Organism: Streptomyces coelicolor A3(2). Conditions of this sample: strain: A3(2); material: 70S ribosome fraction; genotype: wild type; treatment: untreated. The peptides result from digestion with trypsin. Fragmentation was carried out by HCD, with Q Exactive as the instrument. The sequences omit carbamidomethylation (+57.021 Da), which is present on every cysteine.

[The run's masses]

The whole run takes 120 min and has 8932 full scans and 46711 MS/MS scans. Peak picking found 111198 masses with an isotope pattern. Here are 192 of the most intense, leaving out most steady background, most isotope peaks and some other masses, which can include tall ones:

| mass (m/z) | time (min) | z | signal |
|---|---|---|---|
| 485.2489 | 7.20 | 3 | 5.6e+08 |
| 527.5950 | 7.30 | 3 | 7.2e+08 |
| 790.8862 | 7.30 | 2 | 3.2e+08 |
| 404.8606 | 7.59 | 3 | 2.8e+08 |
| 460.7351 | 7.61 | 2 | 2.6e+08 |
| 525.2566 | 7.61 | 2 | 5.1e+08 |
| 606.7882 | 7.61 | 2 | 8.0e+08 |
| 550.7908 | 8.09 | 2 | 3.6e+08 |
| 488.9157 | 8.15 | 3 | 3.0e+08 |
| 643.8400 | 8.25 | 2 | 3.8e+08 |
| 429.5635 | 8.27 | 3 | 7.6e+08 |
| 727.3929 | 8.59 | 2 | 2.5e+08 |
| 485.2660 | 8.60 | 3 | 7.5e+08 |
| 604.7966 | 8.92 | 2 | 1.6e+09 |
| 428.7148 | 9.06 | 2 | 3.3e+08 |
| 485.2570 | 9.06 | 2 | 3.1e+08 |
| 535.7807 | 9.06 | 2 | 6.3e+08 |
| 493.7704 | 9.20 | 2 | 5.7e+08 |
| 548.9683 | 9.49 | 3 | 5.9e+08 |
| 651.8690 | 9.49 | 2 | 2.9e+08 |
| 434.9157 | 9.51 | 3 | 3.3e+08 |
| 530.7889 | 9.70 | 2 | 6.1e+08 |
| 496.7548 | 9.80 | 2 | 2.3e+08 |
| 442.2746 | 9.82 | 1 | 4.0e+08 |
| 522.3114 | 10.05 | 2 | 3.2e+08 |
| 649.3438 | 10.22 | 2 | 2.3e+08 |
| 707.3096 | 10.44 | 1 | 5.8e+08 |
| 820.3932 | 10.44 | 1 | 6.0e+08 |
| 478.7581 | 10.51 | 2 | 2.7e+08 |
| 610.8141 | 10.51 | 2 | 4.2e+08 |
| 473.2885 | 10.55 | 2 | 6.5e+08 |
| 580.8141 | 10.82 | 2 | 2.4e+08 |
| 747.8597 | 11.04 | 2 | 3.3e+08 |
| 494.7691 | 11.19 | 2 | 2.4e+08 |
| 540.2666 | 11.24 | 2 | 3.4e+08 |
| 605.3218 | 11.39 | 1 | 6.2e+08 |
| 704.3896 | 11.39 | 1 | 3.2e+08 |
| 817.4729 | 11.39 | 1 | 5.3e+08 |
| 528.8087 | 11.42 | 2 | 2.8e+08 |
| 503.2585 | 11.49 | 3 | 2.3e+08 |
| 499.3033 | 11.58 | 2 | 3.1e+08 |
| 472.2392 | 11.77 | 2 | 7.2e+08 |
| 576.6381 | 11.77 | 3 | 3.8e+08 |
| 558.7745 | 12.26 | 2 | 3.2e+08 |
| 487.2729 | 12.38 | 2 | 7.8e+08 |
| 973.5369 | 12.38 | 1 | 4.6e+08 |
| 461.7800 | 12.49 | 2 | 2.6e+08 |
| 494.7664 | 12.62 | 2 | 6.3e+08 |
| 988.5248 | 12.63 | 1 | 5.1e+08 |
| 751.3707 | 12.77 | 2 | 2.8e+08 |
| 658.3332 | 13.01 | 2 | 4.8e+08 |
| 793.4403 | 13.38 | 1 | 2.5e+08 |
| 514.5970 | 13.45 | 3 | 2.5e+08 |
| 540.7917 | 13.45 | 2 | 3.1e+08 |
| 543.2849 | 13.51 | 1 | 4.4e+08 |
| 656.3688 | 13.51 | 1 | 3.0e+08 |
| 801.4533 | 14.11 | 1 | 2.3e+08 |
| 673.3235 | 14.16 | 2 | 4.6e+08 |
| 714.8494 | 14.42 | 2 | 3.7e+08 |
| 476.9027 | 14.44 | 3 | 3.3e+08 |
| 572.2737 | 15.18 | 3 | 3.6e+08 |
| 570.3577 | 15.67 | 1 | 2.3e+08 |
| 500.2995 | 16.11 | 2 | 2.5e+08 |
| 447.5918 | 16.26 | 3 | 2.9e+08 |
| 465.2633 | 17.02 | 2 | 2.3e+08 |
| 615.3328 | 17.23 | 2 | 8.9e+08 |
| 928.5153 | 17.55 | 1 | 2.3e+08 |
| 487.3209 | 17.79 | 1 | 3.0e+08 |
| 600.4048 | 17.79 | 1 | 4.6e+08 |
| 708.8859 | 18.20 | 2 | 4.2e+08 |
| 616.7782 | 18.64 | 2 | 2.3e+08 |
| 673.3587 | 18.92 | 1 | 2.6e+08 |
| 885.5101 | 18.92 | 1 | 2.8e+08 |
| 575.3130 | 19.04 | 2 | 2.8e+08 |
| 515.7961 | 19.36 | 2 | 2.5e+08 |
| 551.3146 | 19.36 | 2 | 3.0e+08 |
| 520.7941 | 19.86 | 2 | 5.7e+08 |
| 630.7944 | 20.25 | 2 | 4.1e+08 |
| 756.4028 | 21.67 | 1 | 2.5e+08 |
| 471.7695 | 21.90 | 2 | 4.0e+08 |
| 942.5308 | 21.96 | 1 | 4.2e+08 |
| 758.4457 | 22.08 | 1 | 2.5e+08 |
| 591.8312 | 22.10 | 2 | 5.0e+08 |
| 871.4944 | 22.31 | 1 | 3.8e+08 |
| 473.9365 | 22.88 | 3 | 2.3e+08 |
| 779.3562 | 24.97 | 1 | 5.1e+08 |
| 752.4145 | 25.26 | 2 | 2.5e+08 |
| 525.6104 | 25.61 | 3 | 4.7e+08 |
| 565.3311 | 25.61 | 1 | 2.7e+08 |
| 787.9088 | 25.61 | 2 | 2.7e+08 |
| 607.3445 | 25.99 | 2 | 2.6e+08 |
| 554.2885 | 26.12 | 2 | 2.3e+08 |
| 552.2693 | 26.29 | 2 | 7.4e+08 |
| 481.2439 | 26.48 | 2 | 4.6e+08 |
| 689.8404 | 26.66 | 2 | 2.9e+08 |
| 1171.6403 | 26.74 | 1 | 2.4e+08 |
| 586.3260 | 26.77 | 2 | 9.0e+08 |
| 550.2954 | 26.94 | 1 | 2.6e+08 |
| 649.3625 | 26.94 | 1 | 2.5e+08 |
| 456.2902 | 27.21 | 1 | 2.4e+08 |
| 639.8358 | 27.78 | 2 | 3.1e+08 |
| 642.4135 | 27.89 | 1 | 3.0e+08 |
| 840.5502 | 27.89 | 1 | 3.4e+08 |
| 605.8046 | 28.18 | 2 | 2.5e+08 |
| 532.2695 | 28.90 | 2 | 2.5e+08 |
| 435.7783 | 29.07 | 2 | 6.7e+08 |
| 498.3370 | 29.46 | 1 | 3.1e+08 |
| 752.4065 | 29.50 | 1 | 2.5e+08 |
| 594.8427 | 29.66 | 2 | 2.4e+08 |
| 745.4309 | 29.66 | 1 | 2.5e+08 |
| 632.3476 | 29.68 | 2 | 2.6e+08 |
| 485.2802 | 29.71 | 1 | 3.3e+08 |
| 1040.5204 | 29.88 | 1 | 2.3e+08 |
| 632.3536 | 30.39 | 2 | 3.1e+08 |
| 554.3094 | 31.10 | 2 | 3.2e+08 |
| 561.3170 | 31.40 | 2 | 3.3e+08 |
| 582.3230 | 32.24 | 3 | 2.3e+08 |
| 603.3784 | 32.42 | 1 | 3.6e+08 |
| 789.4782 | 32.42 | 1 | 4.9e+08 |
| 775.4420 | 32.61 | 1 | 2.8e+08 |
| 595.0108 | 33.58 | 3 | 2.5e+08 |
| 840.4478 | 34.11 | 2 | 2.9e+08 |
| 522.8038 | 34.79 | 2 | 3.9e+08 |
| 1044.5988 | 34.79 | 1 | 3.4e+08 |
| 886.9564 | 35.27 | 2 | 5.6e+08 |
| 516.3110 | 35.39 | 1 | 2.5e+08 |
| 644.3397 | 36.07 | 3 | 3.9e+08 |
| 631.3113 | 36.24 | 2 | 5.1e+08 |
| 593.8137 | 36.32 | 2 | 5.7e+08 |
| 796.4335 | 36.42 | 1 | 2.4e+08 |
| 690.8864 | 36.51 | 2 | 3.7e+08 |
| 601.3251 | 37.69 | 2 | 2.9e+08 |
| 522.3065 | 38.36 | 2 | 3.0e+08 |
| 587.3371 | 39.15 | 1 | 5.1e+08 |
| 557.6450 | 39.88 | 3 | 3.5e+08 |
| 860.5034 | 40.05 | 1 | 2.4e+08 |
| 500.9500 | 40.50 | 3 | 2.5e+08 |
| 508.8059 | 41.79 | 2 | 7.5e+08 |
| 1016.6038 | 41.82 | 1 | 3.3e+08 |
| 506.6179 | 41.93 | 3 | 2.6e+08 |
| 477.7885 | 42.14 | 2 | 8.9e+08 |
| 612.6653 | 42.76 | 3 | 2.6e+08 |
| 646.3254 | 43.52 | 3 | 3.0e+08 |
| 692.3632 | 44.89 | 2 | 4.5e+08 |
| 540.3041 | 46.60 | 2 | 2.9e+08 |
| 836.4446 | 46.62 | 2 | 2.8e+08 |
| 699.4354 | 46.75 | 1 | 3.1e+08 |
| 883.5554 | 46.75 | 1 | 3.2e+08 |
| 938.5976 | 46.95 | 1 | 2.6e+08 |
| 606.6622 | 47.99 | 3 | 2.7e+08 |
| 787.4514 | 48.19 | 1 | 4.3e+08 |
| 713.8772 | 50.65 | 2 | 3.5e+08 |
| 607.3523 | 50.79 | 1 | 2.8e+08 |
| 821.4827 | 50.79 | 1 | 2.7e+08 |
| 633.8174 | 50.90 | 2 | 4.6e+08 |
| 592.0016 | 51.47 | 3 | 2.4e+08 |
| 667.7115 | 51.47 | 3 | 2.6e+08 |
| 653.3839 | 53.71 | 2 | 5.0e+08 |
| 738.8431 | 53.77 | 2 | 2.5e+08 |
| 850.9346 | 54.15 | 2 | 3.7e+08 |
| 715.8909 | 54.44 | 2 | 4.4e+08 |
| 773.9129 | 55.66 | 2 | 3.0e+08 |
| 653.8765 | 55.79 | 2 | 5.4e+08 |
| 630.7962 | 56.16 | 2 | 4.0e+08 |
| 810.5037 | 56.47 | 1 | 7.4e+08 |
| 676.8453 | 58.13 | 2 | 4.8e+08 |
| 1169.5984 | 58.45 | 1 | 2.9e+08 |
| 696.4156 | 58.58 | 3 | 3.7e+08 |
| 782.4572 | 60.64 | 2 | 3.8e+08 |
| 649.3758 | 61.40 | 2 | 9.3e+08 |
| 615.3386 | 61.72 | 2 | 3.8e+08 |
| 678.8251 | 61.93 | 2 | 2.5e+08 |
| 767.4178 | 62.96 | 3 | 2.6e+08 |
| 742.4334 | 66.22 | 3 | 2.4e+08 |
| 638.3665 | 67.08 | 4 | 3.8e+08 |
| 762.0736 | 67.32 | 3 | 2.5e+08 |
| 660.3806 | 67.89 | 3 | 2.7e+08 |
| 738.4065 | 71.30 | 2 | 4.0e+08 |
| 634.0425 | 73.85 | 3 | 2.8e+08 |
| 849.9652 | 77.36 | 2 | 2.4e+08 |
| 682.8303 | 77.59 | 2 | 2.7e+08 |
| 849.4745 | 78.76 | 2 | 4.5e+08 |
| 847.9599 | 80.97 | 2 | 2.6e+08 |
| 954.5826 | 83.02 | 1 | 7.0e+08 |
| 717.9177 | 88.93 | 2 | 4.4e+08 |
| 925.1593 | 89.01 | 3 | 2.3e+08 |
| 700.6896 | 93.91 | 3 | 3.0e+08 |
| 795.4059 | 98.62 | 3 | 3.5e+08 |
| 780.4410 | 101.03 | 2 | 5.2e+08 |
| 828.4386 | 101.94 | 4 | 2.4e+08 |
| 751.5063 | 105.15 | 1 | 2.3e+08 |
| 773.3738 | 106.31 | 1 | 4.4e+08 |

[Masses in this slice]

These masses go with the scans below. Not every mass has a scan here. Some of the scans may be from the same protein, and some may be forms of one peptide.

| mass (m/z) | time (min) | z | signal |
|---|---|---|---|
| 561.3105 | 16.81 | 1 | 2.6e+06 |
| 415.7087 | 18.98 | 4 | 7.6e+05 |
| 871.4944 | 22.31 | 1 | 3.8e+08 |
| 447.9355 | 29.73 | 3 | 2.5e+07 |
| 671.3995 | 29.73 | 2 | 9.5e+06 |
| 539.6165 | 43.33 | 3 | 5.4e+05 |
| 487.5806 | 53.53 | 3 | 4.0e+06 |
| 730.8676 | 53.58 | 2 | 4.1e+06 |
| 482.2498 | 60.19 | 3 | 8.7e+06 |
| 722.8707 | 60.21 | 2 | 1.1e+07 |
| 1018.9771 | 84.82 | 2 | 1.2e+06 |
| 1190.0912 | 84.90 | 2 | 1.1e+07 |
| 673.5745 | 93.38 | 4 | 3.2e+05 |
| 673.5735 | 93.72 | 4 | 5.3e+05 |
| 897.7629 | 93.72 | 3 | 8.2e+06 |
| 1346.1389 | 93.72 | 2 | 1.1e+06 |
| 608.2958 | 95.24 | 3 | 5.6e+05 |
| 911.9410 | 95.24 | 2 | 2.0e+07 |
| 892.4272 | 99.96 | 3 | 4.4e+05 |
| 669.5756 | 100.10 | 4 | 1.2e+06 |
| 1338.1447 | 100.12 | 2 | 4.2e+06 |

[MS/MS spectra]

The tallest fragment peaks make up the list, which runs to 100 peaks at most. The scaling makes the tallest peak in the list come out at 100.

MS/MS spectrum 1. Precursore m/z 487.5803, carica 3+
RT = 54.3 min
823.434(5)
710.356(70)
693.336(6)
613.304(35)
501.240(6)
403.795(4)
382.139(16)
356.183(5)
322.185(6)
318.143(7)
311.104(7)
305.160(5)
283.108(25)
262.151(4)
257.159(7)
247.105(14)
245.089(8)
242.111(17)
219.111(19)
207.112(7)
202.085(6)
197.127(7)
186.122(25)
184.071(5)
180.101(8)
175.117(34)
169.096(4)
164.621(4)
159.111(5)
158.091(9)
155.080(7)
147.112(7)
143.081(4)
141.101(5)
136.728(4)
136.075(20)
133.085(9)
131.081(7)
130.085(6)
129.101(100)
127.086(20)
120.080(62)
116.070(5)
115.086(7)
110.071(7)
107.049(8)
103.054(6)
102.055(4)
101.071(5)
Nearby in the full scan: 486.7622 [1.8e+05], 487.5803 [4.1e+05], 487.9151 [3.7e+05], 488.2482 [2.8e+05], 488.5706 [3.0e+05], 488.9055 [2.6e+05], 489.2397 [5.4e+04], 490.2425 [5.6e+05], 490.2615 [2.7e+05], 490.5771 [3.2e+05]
Matches: {"M(ox)YAAGKIPGSFFR": 0.99}
Protein: Polyribonucleotide nucleotidyltransferase (pnp, Q8CJQ6)
Fragment assignments: 115.086 -> int(AA-28), 120.080 -> imm. F, 127.086 -> int(PG-28), 136.075 -> imm. Y, 143.081 -> int(AA), 155.080 -> int(PG), 158.091 -> y1-17, 175.117 -> y1, 186.122 -> int(GK), 242.111 -> int(PGS), 247.105 -> b2-64, 257.159 -> int(AGK), 283.108 -> a2, 305.160 -> y2-17, 311.104 -> b2, 318.143 -> b3-64, 322.185 -> y2, 382.139 -> b3, 613.304 -> y5, 693.336 -> y6-17, 710.356 -> y6, 823.434 -> y7

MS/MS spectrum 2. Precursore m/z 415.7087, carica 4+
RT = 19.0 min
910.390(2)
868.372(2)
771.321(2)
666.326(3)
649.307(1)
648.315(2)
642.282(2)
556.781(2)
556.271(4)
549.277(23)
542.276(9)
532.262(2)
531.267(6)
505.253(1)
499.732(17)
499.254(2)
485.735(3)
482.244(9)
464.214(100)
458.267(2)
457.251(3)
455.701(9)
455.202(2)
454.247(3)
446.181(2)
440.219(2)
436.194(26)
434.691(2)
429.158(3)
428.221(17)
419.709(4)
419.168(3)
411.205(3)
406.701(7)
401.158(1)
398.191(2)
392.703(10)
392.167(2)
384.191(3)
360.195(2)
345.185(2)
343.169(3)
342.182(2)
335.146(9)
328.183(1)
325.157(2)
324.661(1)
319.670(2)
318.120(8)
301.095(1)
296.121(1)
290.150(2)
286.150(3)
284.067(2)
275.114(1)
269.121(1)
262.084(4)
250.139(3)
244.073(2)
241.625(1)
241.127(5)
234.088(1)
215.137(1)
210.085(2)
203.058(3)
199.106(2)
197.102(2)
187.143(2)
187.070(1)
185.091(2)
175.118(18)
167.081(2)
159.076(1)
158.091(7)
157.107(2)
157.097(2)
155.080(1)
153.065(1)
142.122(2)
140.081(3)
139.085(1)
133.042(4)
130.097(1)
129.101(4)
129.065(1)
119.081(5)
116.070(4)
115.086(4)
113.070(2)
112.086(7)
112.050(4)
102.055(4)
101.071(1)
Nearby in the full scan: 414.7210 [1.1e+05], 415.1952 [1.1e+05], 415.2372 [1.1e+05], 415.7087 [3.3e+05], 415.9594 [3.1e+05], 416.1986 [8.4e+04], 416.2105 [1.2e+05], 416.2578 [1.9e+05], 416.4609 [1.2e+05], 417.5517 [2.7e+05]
Matches: {"REGRPSEDAILTCR": 0.99}
Protein: Polyribonucleotide nucleotidyltransferase (pnp, Q8CJQ6)
Fragment assignments: 102.055 -> imm. E, 112.086 -> imm. R-17, 133.042 -> imm. C(cam), 157.097 -> int(PS-28), 157.107 -> y1-18, 158.091 -> y1-17, 159.076 -> int(EG-28), 167.081 -> int(PS-18), 175.118 -> y1, 185.091 -> int(PS), 187.070 -> int(EG), 187.143 -> int(LT-28), 210.085 -> y3-17^2, 215.137 -> int(LT), 234.088 -> int(TC-28), 241.625 -> b4-17^2, 244.073 -> int(TC-18), 250.139 -> b4^2, 262.084 -> int(TC), 269.121 -> b2-17, 286.150 -> b2, 290.150 -> b5-17^2, 318.120 -> y2-17, 325.157 -> b3-18, 335.146 -> y2, 342.182 -> b6^2, 343.169 -> b3, 398.191 -> b7-17^2, 406.701 -> b7^2, 411.205 -> parent-18^4, 419.168 -> y3-17, 429.158 -> int(PSED), 436.194 -> y3, 440.219 -> int(EGRP), 455.701 -> b8-17^2, 464.214 -> b8^2, 482.244 -> b4-17, 499.732 -> b9^2, 531.267 -> y4-18, 549.277 -> y4, 556.271 -> b10^2, 666.326 -> b6-17, 910.390 -> b8-17

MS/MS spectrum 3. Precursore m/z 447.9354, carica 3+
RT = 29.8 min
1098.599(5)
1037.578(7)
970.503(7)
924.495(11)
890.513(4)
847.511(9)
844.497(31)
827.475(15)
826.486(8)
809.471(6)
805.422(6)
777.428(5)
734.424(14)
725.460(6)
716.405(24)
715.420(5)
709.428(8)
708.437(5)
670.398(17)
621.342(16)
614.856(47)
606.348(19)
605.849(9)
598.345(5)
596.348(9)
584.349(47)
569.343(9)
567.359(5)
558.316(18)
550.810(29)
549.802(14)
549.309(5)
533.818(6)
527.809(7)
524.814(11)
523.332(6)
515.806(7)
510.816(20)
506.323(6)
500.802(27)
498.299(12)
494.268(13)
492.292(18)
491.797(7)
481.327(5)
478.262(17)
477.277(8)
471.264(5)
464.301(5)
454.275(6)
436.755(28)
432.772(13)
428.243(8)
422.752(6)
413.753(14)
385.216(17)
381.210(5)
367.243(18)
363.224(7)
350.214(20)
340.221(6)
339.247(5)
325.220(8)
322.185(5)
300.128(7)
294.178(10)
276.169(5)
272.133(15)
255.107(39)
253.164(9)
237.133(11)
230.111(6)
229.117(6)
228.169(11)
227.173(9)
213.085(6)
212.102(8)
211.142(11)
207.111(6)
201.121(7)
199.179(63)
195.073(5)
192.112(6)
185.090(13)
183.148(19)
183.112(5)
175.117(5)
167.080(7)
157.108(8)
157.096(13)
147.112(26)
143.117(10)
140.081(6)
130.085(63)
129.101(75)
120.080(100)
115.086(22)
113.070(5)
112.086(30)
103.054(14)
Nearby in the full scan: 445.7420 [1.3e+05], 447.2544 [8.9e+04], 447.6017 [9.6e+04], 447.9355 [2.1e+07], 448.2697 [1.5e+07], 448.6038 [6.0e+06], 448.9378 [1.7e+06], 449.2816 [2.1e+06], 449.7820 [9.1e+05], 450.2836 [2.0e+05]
Matches: {"LIDRPLRPSFK": 0.99}
Protein: Polyribonucleotide nucleotidyltransferase (pnp, Q8CJQ6)
Fragment assignments: 112.086 -> imm. R-17, 120.080 -> imm. F, 129.101 -> y1-18, 130.085 -> y1-17, 147.112 -> y1, 157.096 -> int(PS-28), 167.080 -> int(PS-18), 183.148 -> int(PL-28), 185.090 -> int(PS), 199.179 -> a2, 201.121 -> int(ID-28), 211.142 -> int(PL), 227.173 -> b2, 229.117 -> int(ID), 272.133 -> int(DR), 276.169 -> y2-18, 294.178 -> y2, 367.243 -> int(RPL), 381.210 -> y3, 385.216 -> int(IDR), 422.752 -> y7^2, 432.772 -> b7^2, 454.275 -> int(LRPS), 478.262 -> y4, 491.797 -> y8-18^2, 492.292 -> y8-17^2, 498.299 -> b4, 500.802 -> y8^2, 515.806 -> b9-18^2, 524.814 -> b9^2, 549.309 -> y9-18^2, 549.802 -> y9-17^2, 558.316 -> y9^2, 598.345 -> b10^2, 605.849 -> y10-18^2, 606.348 -> y10-17^2, 614.856 -> y10^2, 708.437 -> b6, 826.486 -> y7-18, 827.475 -> y7-17, 844.497 -> y7, 847.511 -> b7-17, 1098.599 -> y9-17

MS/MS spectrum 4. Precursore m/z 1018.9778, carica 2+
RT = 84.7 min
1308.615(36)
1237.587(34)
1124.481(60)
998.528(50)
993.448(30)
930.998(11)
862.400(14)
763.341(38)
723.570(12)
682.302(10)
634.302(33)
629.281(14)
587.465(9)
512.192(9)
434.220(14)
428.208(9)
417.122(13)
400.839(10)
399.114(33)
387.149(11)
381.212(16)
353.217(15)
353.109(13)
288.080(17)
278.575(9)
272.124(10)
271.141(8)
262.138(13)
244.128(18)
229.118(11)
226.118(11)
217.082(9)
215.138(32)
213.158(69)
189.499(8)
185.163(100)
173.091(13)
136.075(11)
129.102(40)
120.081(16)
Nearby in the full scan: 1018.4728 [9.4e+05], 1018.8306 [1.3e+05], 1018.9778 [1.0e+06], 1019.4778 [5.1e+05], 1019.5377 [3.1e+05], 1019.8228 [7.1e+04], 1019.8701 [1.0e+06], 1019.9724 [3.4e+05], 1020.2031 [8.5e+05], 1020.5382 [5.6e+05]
Matches: {"VLEDGDVAIMMVEAEATDK via the M+1 peak": 0.99}
Protein: Polyribonucleotide nucleotidyltransferase (pnp, Q8CJQ6)
Fragment assignments: 129.102 -> y1-18, 173.091 -> int(AT), 185.163 -> a2, 213.158 -> b2, 217.082 -> int(TD), 229.118 -> int(VE), 244.128 -> y2-18, 262.138 -> y2, 272.124 -> int(GDV), 288.080 -> int(DGD), 387.149 -> int(DGDV), 417.122 -> int(EDGD), 434.220 -> y4, 629.281 -> b6, 634.302 -> y6, 763.341 -> y7, 862.400 -> y8, 993.448 -> y9, 1124.481 -> y10, 1237.587 -> y11, 1308.615 -> y12

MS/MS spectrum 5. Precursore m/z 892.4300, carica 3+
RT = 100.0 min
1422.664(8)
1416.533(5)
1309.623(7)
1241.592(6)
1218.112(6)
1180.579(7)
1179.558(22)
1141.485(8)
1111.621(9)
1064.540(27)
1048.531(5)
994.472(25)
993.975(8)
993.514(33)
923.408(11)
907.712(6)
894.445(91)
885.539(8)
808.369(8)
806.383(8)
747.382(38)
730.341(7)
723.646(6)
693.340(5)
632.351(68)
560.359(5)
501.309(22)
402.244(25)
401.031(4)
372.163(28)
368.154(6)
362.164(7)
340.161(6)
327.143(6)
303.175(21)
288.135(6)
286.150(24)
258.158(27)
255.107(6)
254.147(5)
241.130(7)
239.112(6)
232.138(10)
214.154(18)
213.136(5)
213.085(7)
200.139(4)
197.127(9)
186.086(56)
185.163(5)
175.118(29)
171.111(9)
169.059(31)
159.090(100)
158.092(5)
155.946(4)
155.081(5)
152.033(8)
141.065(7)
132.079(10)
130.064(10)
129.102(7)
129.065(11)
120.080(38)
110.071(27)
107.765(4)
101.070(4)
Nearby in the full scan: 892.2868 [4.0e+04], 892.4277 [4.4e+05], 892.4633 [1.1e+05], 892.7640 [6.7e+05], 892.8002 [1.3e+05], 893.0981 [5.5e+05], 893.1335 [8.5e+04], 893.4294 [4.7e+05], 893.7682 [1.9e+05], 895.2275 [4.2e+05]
Matches: {"GQWVAFPTHTELEDAVFDMVVAGR": 0.99}
Protein: Polyribonucleotide nucleotidyltransferase (pnp, Q8CJQ6)
Fragment assignments: 101.070 -> imm. Q, 110.071 -> imm. H, 120.080 -> imm. F, 129.065 -> int(AG), 158.092 -> a2, 159.090 -> imm. W, 169.059 -> b2-17, 171.111 -> int(VA), 175.118 -> y1, 186.086 -> b2, 232.138 -> y2, 239.112 -> int(TH), 286.150 -> y3-17, 303.175 -> y3, 340.161 -> int(THT), 368.154 -> int(HTE), 372.163 -> b3, 402.244 -> y4, 501.309 -> y5, 632.351 -> y6, 730.341 -> y7-17, 747.382 -> y7, 806.383 -> b14^2, 894.445 -> y8, 993.514 -> y9, 993.975 -> y18^2, 1064.540 -> y10, 1179.558 -> y11, 1309.623 -> y23^2

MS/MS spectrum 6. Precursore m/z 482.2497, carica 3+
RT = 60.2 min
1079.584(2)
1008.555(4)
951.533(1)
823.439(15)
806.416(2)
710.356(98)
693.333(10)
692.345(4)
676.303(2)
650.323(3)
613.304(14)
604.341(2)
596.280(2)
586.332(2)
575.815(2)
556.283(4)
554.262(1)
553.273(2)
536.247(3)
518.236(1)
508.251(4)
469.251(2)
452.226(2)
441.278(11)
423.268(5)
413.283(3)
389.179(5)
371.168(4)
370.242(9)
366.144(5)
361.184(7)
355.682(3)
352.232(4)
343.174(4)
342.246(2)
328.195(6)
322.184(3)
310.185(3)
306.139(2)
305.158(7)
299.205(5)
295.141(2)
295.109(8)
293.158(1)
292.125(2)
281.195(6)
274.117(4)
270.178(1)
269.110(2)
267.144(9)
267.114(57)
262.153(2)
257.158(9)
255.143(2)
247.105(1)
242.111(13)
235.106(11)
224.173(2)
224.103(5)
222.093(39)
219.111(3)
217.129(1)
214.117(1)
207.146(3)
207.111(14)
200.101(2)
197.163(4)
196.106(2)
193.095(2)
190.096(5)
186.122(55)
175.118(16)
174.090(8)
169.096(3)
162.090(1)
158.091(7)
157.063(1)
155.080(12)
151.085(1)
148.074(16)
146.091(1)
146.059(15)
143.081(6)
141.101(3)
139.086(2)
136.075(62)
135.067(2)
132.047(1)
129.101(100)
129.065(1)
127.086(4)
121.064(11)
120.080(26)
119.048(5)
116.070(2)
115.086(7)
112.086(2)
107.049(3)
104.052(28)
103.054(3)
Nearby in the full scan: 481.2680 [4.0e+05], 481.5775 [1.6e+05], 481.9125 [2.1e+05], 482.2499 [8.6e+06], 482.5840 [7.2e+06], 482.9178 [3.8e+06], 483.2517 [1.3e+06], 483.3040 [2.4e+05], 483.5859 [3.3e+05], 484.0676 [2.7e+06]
Relative to scan 1, this peptide measures about 15.99 Da lighter. Recurring here: that scan's y1, y2, y5, y6 and y7. Shifted by that mass: scan 1's b2 to 295.109, b3 to 366.144.
Matches: {"MYAAGKIPGSFFR": 0.99}
Protein: Polyribonucleotide nucleotidyltransferase (pnp, Q8CJQ6)
Fragment assignments: 104.052 -> imm. M, 112.086 -> imm. R-17, 115.086 -> int(AA-28), 120.080 -> imm. F, 127.086 -> int(PG-28), 129.065 -> int(AG), 136.075 -> imm. Y, 143.081 -> int(AA), 155.080 -> int(PG), 158.091 -> y1-17, 175.118 -> y1, 186.122 -> int(GK), 200.101 -> int(AAG), 207.111 -> int(YA-28), 224.103 -> int(PGS-18), 235.106 -> int(YA), 242.111 -> int(PGS), 257.158 -> int(AGK), 267.114 -> a2, 274.117 -> int(GSF-18), 292.125 -> int(GSF), 295.109 -> b2, 295.141 -> int(FF), 299.205 -> int(GKI), 305.158 -> y2-17, 322.184 -> y2, 328.195 -> int(AAGK), 355.682 -> y6^2, 366.144 -> b3, 370.242 -> int(AGKI), 389.179 -> int(PGSF), 452.226 -> y3-17, 469.251 -> y3, 536.247 -> int(PGSFF), 553.273 -> b11-18^2, 556.283 -> y4, 575.815 -> y11^2, 596.280 -> y5-17, 613.304 -> y5, 692.345 -> y6-18, 693.333 -> y6-17, 710.356 -> y6, 806.416 -> y7-17, 823.439 -> y7, 951.533 -> y8, 1008.555 -> y9, 1079.584 -> y10

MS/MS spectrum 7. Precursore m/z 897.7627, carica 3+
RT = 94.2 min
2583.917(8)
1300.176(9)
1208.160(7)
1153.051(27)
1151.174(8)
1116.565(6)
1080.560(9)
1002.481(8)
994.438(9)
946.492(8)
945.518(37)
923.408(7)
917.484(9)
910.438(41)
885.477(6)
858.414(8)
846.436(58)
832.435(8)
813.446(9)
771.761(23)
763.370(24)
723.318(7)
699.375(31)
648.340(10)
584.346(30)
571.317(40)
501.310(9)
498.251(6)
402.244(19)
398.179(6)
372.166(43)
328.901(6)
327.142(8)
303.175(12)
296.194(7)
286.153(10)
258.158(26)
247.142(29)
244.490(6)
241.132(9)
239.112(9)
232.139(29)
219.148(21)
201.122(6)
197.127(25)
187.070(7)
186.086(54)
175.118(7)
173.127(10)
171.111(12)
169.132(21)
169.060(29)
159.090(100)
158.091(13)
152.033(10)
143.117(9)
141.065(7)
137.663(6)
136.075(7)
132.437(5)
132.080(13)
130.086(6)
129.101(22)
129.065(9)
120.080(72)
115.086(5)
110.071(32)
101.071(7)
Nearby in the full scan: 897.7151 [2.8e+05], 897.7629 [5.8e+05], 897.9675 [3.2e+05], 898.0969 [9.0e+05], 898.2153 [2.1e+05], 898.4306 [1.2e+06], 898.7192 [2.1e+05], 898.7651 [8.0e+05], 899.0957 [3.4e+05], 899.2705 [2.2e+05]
Against scan 5, this peptide measures about 16.00 Da heavier. Recurring here: that scan's b2, b3, y1, y2, y3, y4 and y5. Shifted by that mass: that scan's y6 to 648.340, y7 to 763.370, y8 to 910.438.
Matches: {"GQWVAFPTHTELEDAVFDM(ox)VVAGR": 0.90}
Protein: Polyribonucleotide nucleotidyltransferase (pnp, Q8CJQ6)
Fragment assignments: 101.071 -> imm. Q, 110.071 -> imm. H, 120.080 -> imm. F, 129.065 -> int(AG), 143.117 -> int(VA-28), 158.091 -> a2, 159.090 -> imm. W, 169.060 -> b2-17, 171.111 -> int(VA), 175.118 -> y1, 186.086 -> b2, 187.070 -> int(DA), 219.148 -> int(VF-28), 232.139 -> y2, 239.112 -> int(TH), 247.142 -> int(VF), 286.153 -> y3-17, 303.175 -> y3, 372.166 -> b3, 402.244 -> y4, 501.310 -> y5, 584.346 -> y6-64, 648.340 -> y6, 699.375 -> y7-64, 763.370 -> y7, 846.436 -> y8-64, 910.438 -> y8

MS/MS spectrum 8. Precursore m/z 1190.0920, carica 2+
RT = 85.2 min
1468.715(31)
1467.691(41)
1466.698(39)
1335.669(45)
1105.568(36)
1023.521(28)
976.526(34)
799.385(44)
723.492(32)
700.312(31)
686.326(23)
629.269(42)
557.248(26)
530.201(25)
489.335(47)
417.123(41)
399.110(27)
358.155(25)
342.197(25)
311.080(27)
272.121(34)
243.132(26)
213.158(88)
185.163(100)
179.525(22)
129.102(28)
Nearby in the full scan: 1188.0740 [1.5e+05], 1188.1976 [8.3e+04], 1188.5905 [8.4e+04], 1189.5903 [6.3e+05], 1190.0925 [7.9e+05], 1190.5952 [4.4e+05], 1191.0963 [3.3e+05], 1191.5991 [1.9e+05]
Matches: {"VLEDGDVAIMMVEAEATDKTIK via the M+1 peak": 0.90}
Protein: Polyribonucleotide nucleotidyltransferase (pnp, Q8CJQ6)
Fragment assignments: 129.102 -> y1-18, 185.163 -> a2, 213.158 -> b2, 243.132 -> int(LE), 272.121 -> int(GDV), 342.197 -> b3, 358.155 -> int(LED), 417.123 -> int(EDGD), 489.335 -> y4, 629.269 -> b6, 799.385 -> b8, 976.526 -> y9, 1105.568 -> y10, 1335.669 -> y12, 1466.698 -> y13, 1467.691 -> y13 13C

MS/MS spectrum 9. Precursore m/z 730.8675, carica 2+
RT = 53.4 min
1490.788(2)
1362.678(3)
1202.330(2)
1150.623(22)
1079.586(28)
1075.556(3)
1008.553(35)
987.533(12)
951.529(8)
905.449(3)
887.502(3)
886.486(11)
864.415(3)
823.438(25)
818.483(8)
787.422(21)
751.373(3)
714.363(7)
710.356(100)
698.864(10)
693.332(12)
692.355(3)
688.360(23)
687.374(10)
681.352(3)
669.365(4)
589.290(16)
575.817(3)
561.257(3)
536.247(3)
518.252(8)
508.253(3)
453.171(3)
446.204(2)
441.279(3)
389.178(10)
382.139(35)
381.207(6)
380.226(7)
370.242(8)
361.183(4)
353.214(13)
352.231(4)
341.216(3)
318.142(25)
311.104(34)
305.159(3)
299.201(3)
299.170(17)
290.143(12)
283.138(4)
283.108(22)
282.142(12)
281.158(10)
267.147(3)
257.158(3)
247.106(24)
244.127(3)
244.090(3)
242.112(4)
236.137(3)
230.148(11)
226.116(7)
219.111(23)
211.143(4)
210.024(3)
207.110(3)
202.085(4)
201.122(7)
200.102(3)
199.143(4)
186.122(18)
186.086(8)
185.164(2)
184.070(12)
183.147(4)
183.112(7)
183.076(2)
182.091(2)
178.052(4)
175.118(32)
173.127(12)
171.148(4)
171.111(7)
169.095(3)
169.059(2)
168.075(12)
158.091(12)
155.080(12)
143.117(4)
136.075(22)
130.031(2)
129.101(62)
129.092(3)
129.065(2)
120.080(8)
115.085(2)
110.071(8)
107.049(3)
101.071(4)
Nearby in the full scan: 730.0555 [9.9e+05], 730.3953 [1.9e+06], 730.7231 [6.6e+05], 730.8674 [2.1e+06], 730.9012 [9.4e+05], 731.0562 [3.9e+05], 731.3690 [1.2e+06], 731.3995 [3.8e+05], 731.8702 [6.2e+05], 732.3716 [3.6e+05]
The same neutral mass as scan 1, at another charge. Shared peaks include scan 1's b2, b3, y1, y6 and y7.
Matches: {"M(ox)YAAGKIPGSFFR": 0.99}
Protein: Polyribonucleotide nucleotidyltransferase (pnp, Q8CJQ6)
Fragment assignments: 120.080 -> imm. F, 136.075 -> imm. Y, 158.091 -> y1-17, 175.118 -> y1, 200.102 -> int(AAG), 242.112 -> int(PGS), 247.106 -> b2-64, 257.158 -> int(AGK), 283.108 -> a2, 305.159 -> y2-17, 311.104 -> b2, 318.142 -> b3-64, 370.242 -> int(AGKI), 382.139 -> b3, 389.178 -> b4-64, 453.171 -> b4, 536.247 -> int(PGSFF), 575.817 -> y11^2, 687.374 -> b7-64, 693.332 -> y6-17, 698.864 -> parent-64^2, 710.356 -> y6, 751.373 -> b7, 823.438 -> y7, 905.449 -> b9, 951.529 -> y8, 1008.553 -> y9, 1079.586 -> y10, 1150.623 -> y11

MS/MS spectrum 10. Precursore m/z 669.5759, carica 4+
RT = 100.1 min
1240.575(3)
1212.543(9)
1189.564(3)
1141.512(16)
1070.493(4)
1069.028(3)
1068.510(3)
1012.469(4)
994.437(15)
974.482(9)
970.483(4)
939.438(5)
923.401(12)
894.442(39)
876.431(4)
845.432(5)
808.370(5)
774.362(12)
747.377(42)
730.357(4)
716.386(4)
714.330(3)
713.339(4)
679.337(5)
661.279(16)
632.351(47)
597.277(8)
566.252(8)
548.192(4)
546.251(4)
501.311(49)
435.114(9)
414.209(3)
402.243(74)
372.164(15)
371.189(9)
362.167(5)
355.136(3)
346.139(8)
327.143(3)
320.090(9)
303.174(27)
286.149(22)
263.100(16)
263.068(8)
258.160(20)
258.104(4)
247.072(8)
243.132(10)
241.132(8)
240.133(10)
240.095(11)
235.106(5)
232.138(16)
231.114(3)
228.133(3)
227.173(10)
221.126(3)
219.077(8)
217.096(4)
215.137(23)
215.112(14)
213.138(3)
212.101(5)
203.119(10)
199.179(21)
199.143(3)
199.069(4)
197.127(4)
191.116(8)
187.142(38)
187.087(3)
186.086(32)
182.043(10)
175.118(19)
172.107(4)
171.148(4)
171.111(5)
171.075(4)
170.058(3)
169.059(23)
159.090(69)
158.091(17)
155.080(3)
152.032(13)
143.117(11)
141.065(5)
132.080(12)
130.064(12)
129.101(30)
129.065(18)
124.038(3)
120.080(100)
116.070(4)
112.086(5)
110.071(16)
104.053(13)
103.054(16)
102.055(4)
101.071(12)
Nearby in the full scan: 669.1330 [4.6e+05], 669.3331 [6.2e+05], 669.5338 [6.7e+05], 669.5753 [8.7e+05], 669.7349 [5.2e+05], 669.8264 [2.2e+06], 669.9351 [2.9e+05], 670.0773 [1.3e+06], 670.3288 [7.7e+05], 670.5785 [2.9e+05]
The same neutral mass as scan 5, in a different charge state and at about the same time. Shared peaks include scan 5's y1, y2, y3, y4, y5, y6, y7 and y8.
Matches: {"GQWVAFPTHTELEDAVFDMVVAGR": 0.90}
Protein: Polyribonucleotide nucleotidyltransferase (pnp, Q8CJQ6)
Fragment assignments: 101.071 -> imm. Q, 102.055 -> imm. E, 104.053 -> imm. M, 110.071 -> imm. H, 112.086 -> imm. R-17, 120.080 -> imm. F, 129.065 -> int(AG), 143.117 -> int(VA-28), 158.091 -> a2, 159.090 -> imm. W, 169.059 -> b2-17, 171.111 -> int(VA), 171.148 -> int(VV-28), 175.118 -> y1, 186.086 -> b2, 187.087 -> b2 13C, 199.143 -> int(VV), 203.119 -> int(MV-28), 215.112 -> y2-17, 215.137 -> int(EL-28), 219.077 -> int(DM-28), 228.133 -> int(VAG), 231.114 -> int(MV), 232.138 -> y2, 235.106 -> int(FD-28), 243.132 -> int(EL), 247.072 -> int(DM), 263.100 -> int(FD), 286.149 -> y3-17, 303.174 -> y3, 346.139 -> int(DMV), 355.136 -> b3-17, 362.167 -> int(VFD), 372.164 -> b3, 402.243 -> y4, 414.209 -> int(QWV), 501.311 -> y5, 566.252 -> int(PTHTE), 632.351 -> y6, 679.337 -> int(PTHTEL), 730.357 -> y7-17, 747.377 -> y7, 876.431 -> y8-18, 894.442 -> y8

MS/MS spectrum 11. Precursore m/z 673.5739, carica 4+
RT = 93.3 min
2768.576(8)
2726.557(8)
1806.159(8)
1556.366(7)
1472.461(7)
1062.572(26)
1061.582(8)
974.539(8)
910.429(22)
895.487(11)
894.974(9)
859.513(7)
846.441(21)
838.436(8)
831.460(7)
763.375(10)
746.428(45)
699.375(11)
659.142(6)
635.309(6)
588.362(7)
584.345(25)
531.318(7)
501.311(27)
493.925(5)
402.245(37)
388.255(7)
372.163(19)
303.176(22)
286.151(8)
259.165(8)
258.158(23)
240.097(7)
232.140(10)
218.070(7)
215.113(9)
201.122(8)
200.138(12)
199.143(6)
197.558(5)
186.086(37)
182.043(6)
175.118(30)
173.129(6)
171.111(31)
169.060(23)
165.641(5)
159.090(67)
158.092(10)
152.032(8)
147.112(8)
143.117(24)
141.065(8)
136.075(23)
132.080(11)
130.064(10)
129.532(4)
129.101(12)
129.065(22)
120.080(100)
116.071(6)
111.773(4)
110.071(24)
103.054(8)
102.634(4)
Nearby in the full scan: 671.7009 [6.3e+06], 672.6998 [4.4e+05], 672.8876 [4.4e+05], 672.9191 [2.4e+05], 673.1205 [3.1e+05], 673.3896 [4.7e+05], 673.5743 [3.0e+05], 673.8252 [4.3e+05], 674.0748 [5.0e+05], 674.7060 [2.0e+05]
Same neutral mass as scan 7, at another charge. Recurring here: that scan's b3, y1, y2, y3, y4, y5, y7 and y8.
Matches: {"GQWVAFPTHTELEDAVFDM(ox)VVAGR": 0.90}
Protein: Polyribonucleotide nucleotidyltransferase (pnp, Q8CJQ6)
Fragment assignments: 110.071 -> imm. H, 120.080 -> imm. F, 129.065 -> int(AG), 143.117 -> int(VA-28), 158.092 -> a2, 159.090 -> imm. W, 169.060 -> b2-17, 171.111 -> int(VA), 175.118 -> y1, 186.086 -> b2, 199.143 -> int(VV), 215.113 -> y2-17, 232.140 -> y2, 286.151 -> y3-17, 303.176 -> y3, 372.163 -> b3, 402.245 -> y4, 501.311 -> y5, 584.345 -> y6-64, 699.375 -> y7-64, 763.375 -> y7, 846.441 -> y8-64, 910.429 -> y8

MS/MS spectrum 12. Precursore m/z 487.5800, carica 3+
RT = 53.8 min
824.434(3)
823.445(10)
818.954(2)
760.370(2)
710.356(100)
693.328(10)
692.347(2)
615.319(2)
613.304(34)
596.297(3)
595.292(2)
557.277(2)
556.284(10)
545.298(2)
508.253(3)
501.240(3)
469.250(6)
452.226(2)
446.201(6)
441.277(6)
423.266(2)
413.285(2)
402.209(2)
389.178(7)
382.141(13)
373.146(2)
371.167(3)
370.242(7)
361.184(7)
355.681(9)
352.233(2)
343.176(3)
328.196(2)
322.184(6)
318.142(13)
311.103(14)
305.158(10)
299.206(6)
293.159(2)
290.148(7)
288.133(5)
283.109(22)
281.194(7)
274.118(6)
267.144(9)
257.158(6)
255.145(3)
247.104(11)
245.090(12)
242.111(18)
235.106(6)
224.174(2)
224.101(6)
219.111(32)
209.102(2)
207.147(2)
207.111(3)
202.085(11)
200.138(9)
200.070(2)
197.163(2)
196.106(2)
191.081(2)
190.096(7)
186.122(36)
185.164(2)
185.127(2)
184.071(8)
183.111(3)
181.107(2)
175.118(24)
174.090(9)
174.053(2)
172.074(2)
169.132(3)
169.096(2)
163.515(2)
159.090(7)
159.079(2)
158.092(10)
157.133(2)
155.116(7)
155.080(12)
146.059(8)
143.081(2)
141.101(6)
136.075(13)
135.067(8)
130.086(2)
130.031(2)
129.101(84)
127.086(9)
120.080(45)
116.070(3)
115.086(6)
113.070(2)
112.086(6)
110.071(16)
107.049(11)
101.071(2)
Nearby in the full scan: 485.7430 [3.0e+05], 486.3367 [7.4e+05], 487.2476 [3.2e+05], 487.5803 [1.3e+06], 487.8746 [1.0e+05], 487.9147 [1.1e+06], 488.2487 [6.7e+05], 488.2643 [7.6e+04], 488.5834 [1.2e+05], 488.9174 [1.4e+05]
The same precursor as scan 1. Shared peaks include that scan's b2, b3, y1, y2, y5, y6 and y7.
Matches: {"M(ox)YAAGKIPGSFFR": 0.99}
Protein: Polyribonucleotide nucleotidyltransferase (pnp, Q8CJQ6)
Fragment assignments: 112.086 -> imm. R-17, 120.080 -> imm. F, 136.075 -> imm. Y, 158.092 -> y1-17, 175.118 -> y1, 224.101 -> int(PGS-18), 242.111 -> int(PGS), 247.104 -> b2-64, 257.158 -> int(AGK), 283.109 -> a2, 299.206 -> int(GKI), 305.158 -> y2-17, 311.103 -> b2, 318.142 -> b3-64, 322.184 -> y2, 328.196 -> int(AAGK), 355.681 -> y6^2, 370.242 -> int(AGKI), 382.141 -> b3, 389.178 -> b4-64, 446.201 -> b5-64, 452.226 -> y3-17, 469.250 -> y3, 556.284 -> y4, 595.292 -> y5-18, 613.304 -> y5, 692.347 -> y6-18, 693.328 -> y6-17, 710.356 -> y6, 823.445 -> y7

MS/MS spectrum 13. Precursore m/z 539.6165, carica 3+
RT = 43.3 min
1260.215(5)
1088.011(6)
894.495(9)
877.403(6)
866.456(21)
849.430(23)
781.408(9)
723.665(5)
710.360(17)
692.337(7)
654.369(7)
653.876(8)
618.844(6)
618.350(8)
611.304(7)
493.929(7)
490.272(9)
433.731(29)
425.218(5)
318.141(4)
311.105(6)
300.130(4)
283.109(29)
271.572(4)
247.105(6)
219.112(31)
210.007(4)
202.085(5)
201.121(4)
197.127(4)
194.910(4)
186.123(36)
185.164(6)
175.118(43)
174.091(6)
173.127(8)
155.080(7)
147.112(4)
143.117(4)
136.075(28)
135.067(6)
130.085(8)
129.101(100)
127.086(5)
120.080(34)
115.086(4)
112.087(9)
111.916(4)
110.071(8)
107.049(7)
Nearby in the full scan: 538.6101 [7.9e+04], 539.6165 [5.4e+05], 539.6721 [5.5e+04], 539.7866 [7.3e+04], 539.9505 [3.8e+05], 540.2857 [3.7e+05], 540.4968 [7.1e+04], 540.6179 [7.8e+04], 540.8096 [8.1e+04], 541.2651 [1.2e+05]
Against scan 9, this peptide measures about 156.11 Da heavier. Recurring here: that scan's b2 and y1. Shifted by that mass, divided by the ion's charge: that scan's y6 to 866.456 (y7 here), y11^2 to 653.876 (y12^2 here).
Matches: {"M(ox)YAAGKIPGSFFRR": 0.60}
Protein: Polyribonucleotide nucleotidyltransferase (pnp, Q8CJQ6), if the peptide is right
Fragment assignments: 112.087 -> imm. R-17, 120.080 -> imm. F, 136.075 -> imm. Y, 175.118 -> y1, 247.105 -> b2-64, 283.109 -> a2, 311.105 -> b2, 318.141 -> b3-64, 425.218 -> y7-17^2, 433.731 -> y7^2, 490.272 -> y8^2, 618.350 -> y11^2, 653.876 -> y12^2, 849.430 -> y7-17, 866.456 -> y7

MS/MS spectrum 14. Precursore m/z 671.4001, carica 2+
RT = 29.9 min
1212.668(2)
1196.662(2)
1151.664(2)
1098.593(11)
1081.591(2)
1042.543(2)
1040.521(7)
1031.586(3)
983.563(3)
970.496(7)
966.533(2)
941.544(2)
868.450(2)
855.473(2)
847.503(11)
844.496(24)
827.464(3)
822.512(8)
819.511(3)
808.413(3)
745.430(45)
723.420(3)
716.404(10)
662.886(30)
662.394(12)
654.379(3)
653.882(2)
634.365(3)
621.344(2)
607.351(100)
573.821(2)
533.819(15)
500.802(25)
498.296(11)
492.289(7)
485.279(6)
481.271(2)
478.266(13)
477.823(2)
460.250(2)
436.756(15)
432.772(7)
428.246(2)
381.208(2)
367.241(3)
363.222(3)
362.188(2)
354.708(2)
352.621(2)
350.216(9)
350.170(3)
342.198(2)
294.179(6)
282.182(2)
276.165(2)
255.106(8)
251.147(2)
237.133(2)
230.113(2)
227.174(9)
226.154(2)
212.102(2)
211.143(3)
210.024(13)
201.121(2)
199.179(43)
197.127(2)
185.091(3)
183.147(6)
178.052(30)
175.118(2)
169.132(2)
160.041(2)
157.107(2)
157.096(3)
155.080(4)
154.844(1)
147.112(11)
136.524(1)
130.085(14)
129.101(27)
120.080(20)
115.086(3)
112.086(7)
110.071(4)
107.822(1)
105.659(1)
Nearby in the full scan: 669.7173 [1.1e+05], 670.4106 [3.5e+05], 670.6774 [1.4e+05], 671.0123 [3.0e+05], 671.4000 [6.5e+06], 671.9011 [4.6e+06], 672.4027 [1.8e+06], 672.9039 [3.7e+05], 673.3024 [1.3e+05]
Same neutral mass as scan 3, in a different charge state and at about the same time. Recurring here: that scan's b4, b7^2, y1, y2, y3, y4, y7 and y8^2.
Matches: {"LIDRPLRPSFK": 0.99}
Protein: Polyribonucleotide nucleotidyltransferase (pnp, Q8CJQ6)
Fragment assignments: 112.086 -> imm. R-17, 120.080 -> imm. F, 129.101 -> y1-18, 130.085 -> y1-17, 147.112 -> y1, 199.179 -> a2, 227.174 -> b2, 294.179 -> y2, 342.198 -> b3, 367.241 -> int(RPL), 381.208 -> y3, 432.772 -> b7^2, 460.250 -> y4-18, 478.266 -> y4, 481.271 -> b4-17, 492.289 -> y8-17^2, 498.296 -> b4, 500.802 -> y8^2, 634.365 -> y5, 662.394 -> parent-18^2, 662.886 -> parent-17^2, 827.464 -> y7-17, 844.496 -> y7, 847.503 -> b7-17, 983.563 -> y8-17, 1031.586 -> b9-17, 1098.593 -> y9-17

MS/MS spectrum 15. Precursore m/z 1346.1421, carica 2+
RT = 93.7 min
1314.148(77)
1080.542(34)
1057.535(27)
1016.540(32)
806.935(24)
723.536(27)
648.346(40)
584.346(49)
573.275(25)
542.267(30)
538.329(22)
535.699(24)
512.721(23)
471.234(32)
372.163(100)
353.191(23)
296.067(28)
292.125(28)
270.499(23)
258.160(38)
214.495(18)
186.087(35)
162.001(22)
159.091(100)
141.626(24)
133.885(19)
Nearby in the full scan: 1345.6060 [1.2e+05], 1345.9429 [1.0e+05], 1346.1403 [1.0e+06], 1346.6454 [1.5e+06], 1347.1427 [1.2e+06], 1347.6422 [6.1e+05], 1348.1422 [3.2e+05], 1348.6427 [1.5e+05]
The same neutral mass as scan 7, in a different charge state and at about the same time. The peaks in common include that scan's b2, b3 and y6.
Matches: {"GQWVAFPTHTELEDAVFDM(ox)VVAGR": 0.90}
Protein: Polyribonucleotide nucleotidyltransferase (pnp, Q8CJQ6)
Fragment assignments: 159.091 -> imm. W, 186.087 -> b2, 372.163 -> b3, 471.234 -> b4, 542.267 -> b5, 584.346 -> y6-64, 648.346 -> y6, 1016.540 -> y10-64, 1080.542 -> y10, 1314.148 -> parent-64^2

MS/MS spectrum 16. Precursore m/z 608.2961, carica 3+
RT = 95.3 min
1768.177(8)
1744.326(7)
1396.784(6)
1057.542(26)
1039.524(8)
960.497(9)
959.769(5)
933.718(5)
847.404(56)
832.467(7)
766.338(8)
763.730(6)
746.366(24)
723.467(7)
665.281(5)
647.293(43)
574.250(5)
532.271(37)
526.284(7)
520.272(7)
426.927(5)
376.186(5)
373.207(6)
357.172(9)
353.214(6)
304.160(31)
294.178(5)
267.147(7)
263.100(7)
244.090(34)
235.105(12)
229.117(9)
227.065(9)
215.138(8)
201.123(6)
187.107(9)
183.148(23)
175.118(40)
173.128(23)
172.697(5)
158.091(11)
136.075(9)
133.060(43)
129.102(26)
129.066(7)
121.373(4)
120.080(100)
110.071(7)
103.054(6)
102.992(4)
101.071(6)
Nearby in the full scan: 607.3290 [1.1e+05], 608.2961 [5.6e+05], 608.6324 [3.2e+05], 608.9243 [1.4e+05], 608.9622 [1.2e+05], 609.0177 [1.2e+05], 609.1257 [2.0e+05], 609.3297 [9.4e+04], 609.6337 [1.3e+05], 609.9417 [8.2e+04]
Matches: {"DQLDFFPLTVDVEER": 0.99}
Protein: Polyribonucleotide nucleotidyltransferase (pnp, Q8CJQ6)
Fragment assignments: 101.071 -> imm. Q, 120.080 -> imm. F, 158.091 -> y1-17, 173.128 -> int(TV-28), 175.118 -> y1, 201.123 -> int(TV), 215.138 -> int(LT), 227.065 -> b2-17, 229.117 -> int(LD), 235.105 -> int(DF-28), 244.090 -> b2, 263.100 -> int(DF), 304.160 -> y2, 357.172 -> b3, 376.186 -> int(LDF), 520.272 -> y9-18^2, 526.284 -> int(PLTVD), 532.271 -> y4, 647.293 -> y5, 746.366 -> y6, 766.338 -> b6, 847.404 -> y7, 960.497 -> y8, 1039.524 -> y9-18, 1057.542 -> y9

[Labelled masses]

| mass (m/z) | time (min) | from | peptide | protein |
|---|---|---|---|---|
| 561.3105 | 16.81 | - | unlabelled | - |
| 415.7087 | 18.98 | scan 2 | REGRPSEDAILTCR | pnp |
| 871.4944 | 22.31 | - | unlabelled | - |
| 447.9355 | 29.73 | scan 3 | LIDRPLRPSFK | pnp |
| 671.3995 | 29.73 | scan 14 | LIDRPLRPSFK | pnp |
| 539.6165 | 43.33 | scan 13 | M(ox)YAAGKIPGSFFRR (uncertain) | pnp, if the peptide is right |
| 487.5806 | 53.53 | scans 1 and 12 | M(ox)YAAGKIPGSFFR | pnp |
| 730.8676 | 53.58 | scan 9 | M(ox)YAAGKIPGSFFR | pnp |
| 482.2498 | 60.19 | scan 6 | MYAAGKIPGSFFR | pnp |
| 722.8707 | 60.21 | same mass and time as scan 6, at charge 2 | MYAAGKIPGSFFR | pnp |
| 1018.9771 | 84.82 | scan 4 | VLEDGDVAIMMVEAEATDK via the M+1 peak | pnp |
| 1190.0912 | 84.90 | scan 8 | VLEDGDVAIMMVEAEATDKTIK via the M+1 peak | pnp |
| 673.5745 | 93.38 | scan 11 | GQWVAFPTHTELEDAVFDM(ox)VVAGR | pnp |
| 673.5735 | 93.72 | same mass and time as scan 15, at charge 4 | GQWVAFPTHTELEDAVFDM(ox)VVAGR | pnp |
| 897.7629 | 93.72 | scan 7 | GQWVAFPTHTELEDAVFDM(ox)VVAGR | pnp |
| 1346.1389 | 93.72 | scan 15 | GQWVAFPTHTELEDAVFDM(ox)VVAGR | pnp |
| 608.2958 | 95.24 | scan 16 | DQLDFFPLTVDVEER | pnp |
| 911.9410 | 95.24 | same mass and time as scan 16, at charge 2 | DQLDFFPLTVDVEER | pnp |
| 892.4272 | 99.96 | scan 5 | GQWVAFPTHTELEDAVFDMVVAGR | pnp |
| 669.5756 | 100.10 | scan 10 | GQWVAFPTHTELEDAVFDMVVAGR | pnp |
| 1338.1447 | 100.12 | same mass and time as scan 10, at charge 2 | GQWVAFPTHTELEDAVFDMVVAGR | pnp |

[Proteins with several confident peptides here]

- Scans 1, 2, 3, 4, 5, 6, 7, 8, 9, 10, 11, 12, 14, 15 and 16: 7 peptides of Polyribonucleotide nucleotidyltransferase (pnp, Q8CJQ6). These scans cover residues 59-111 and 166-211 of its 739 residues. Scan 13 may belong here too.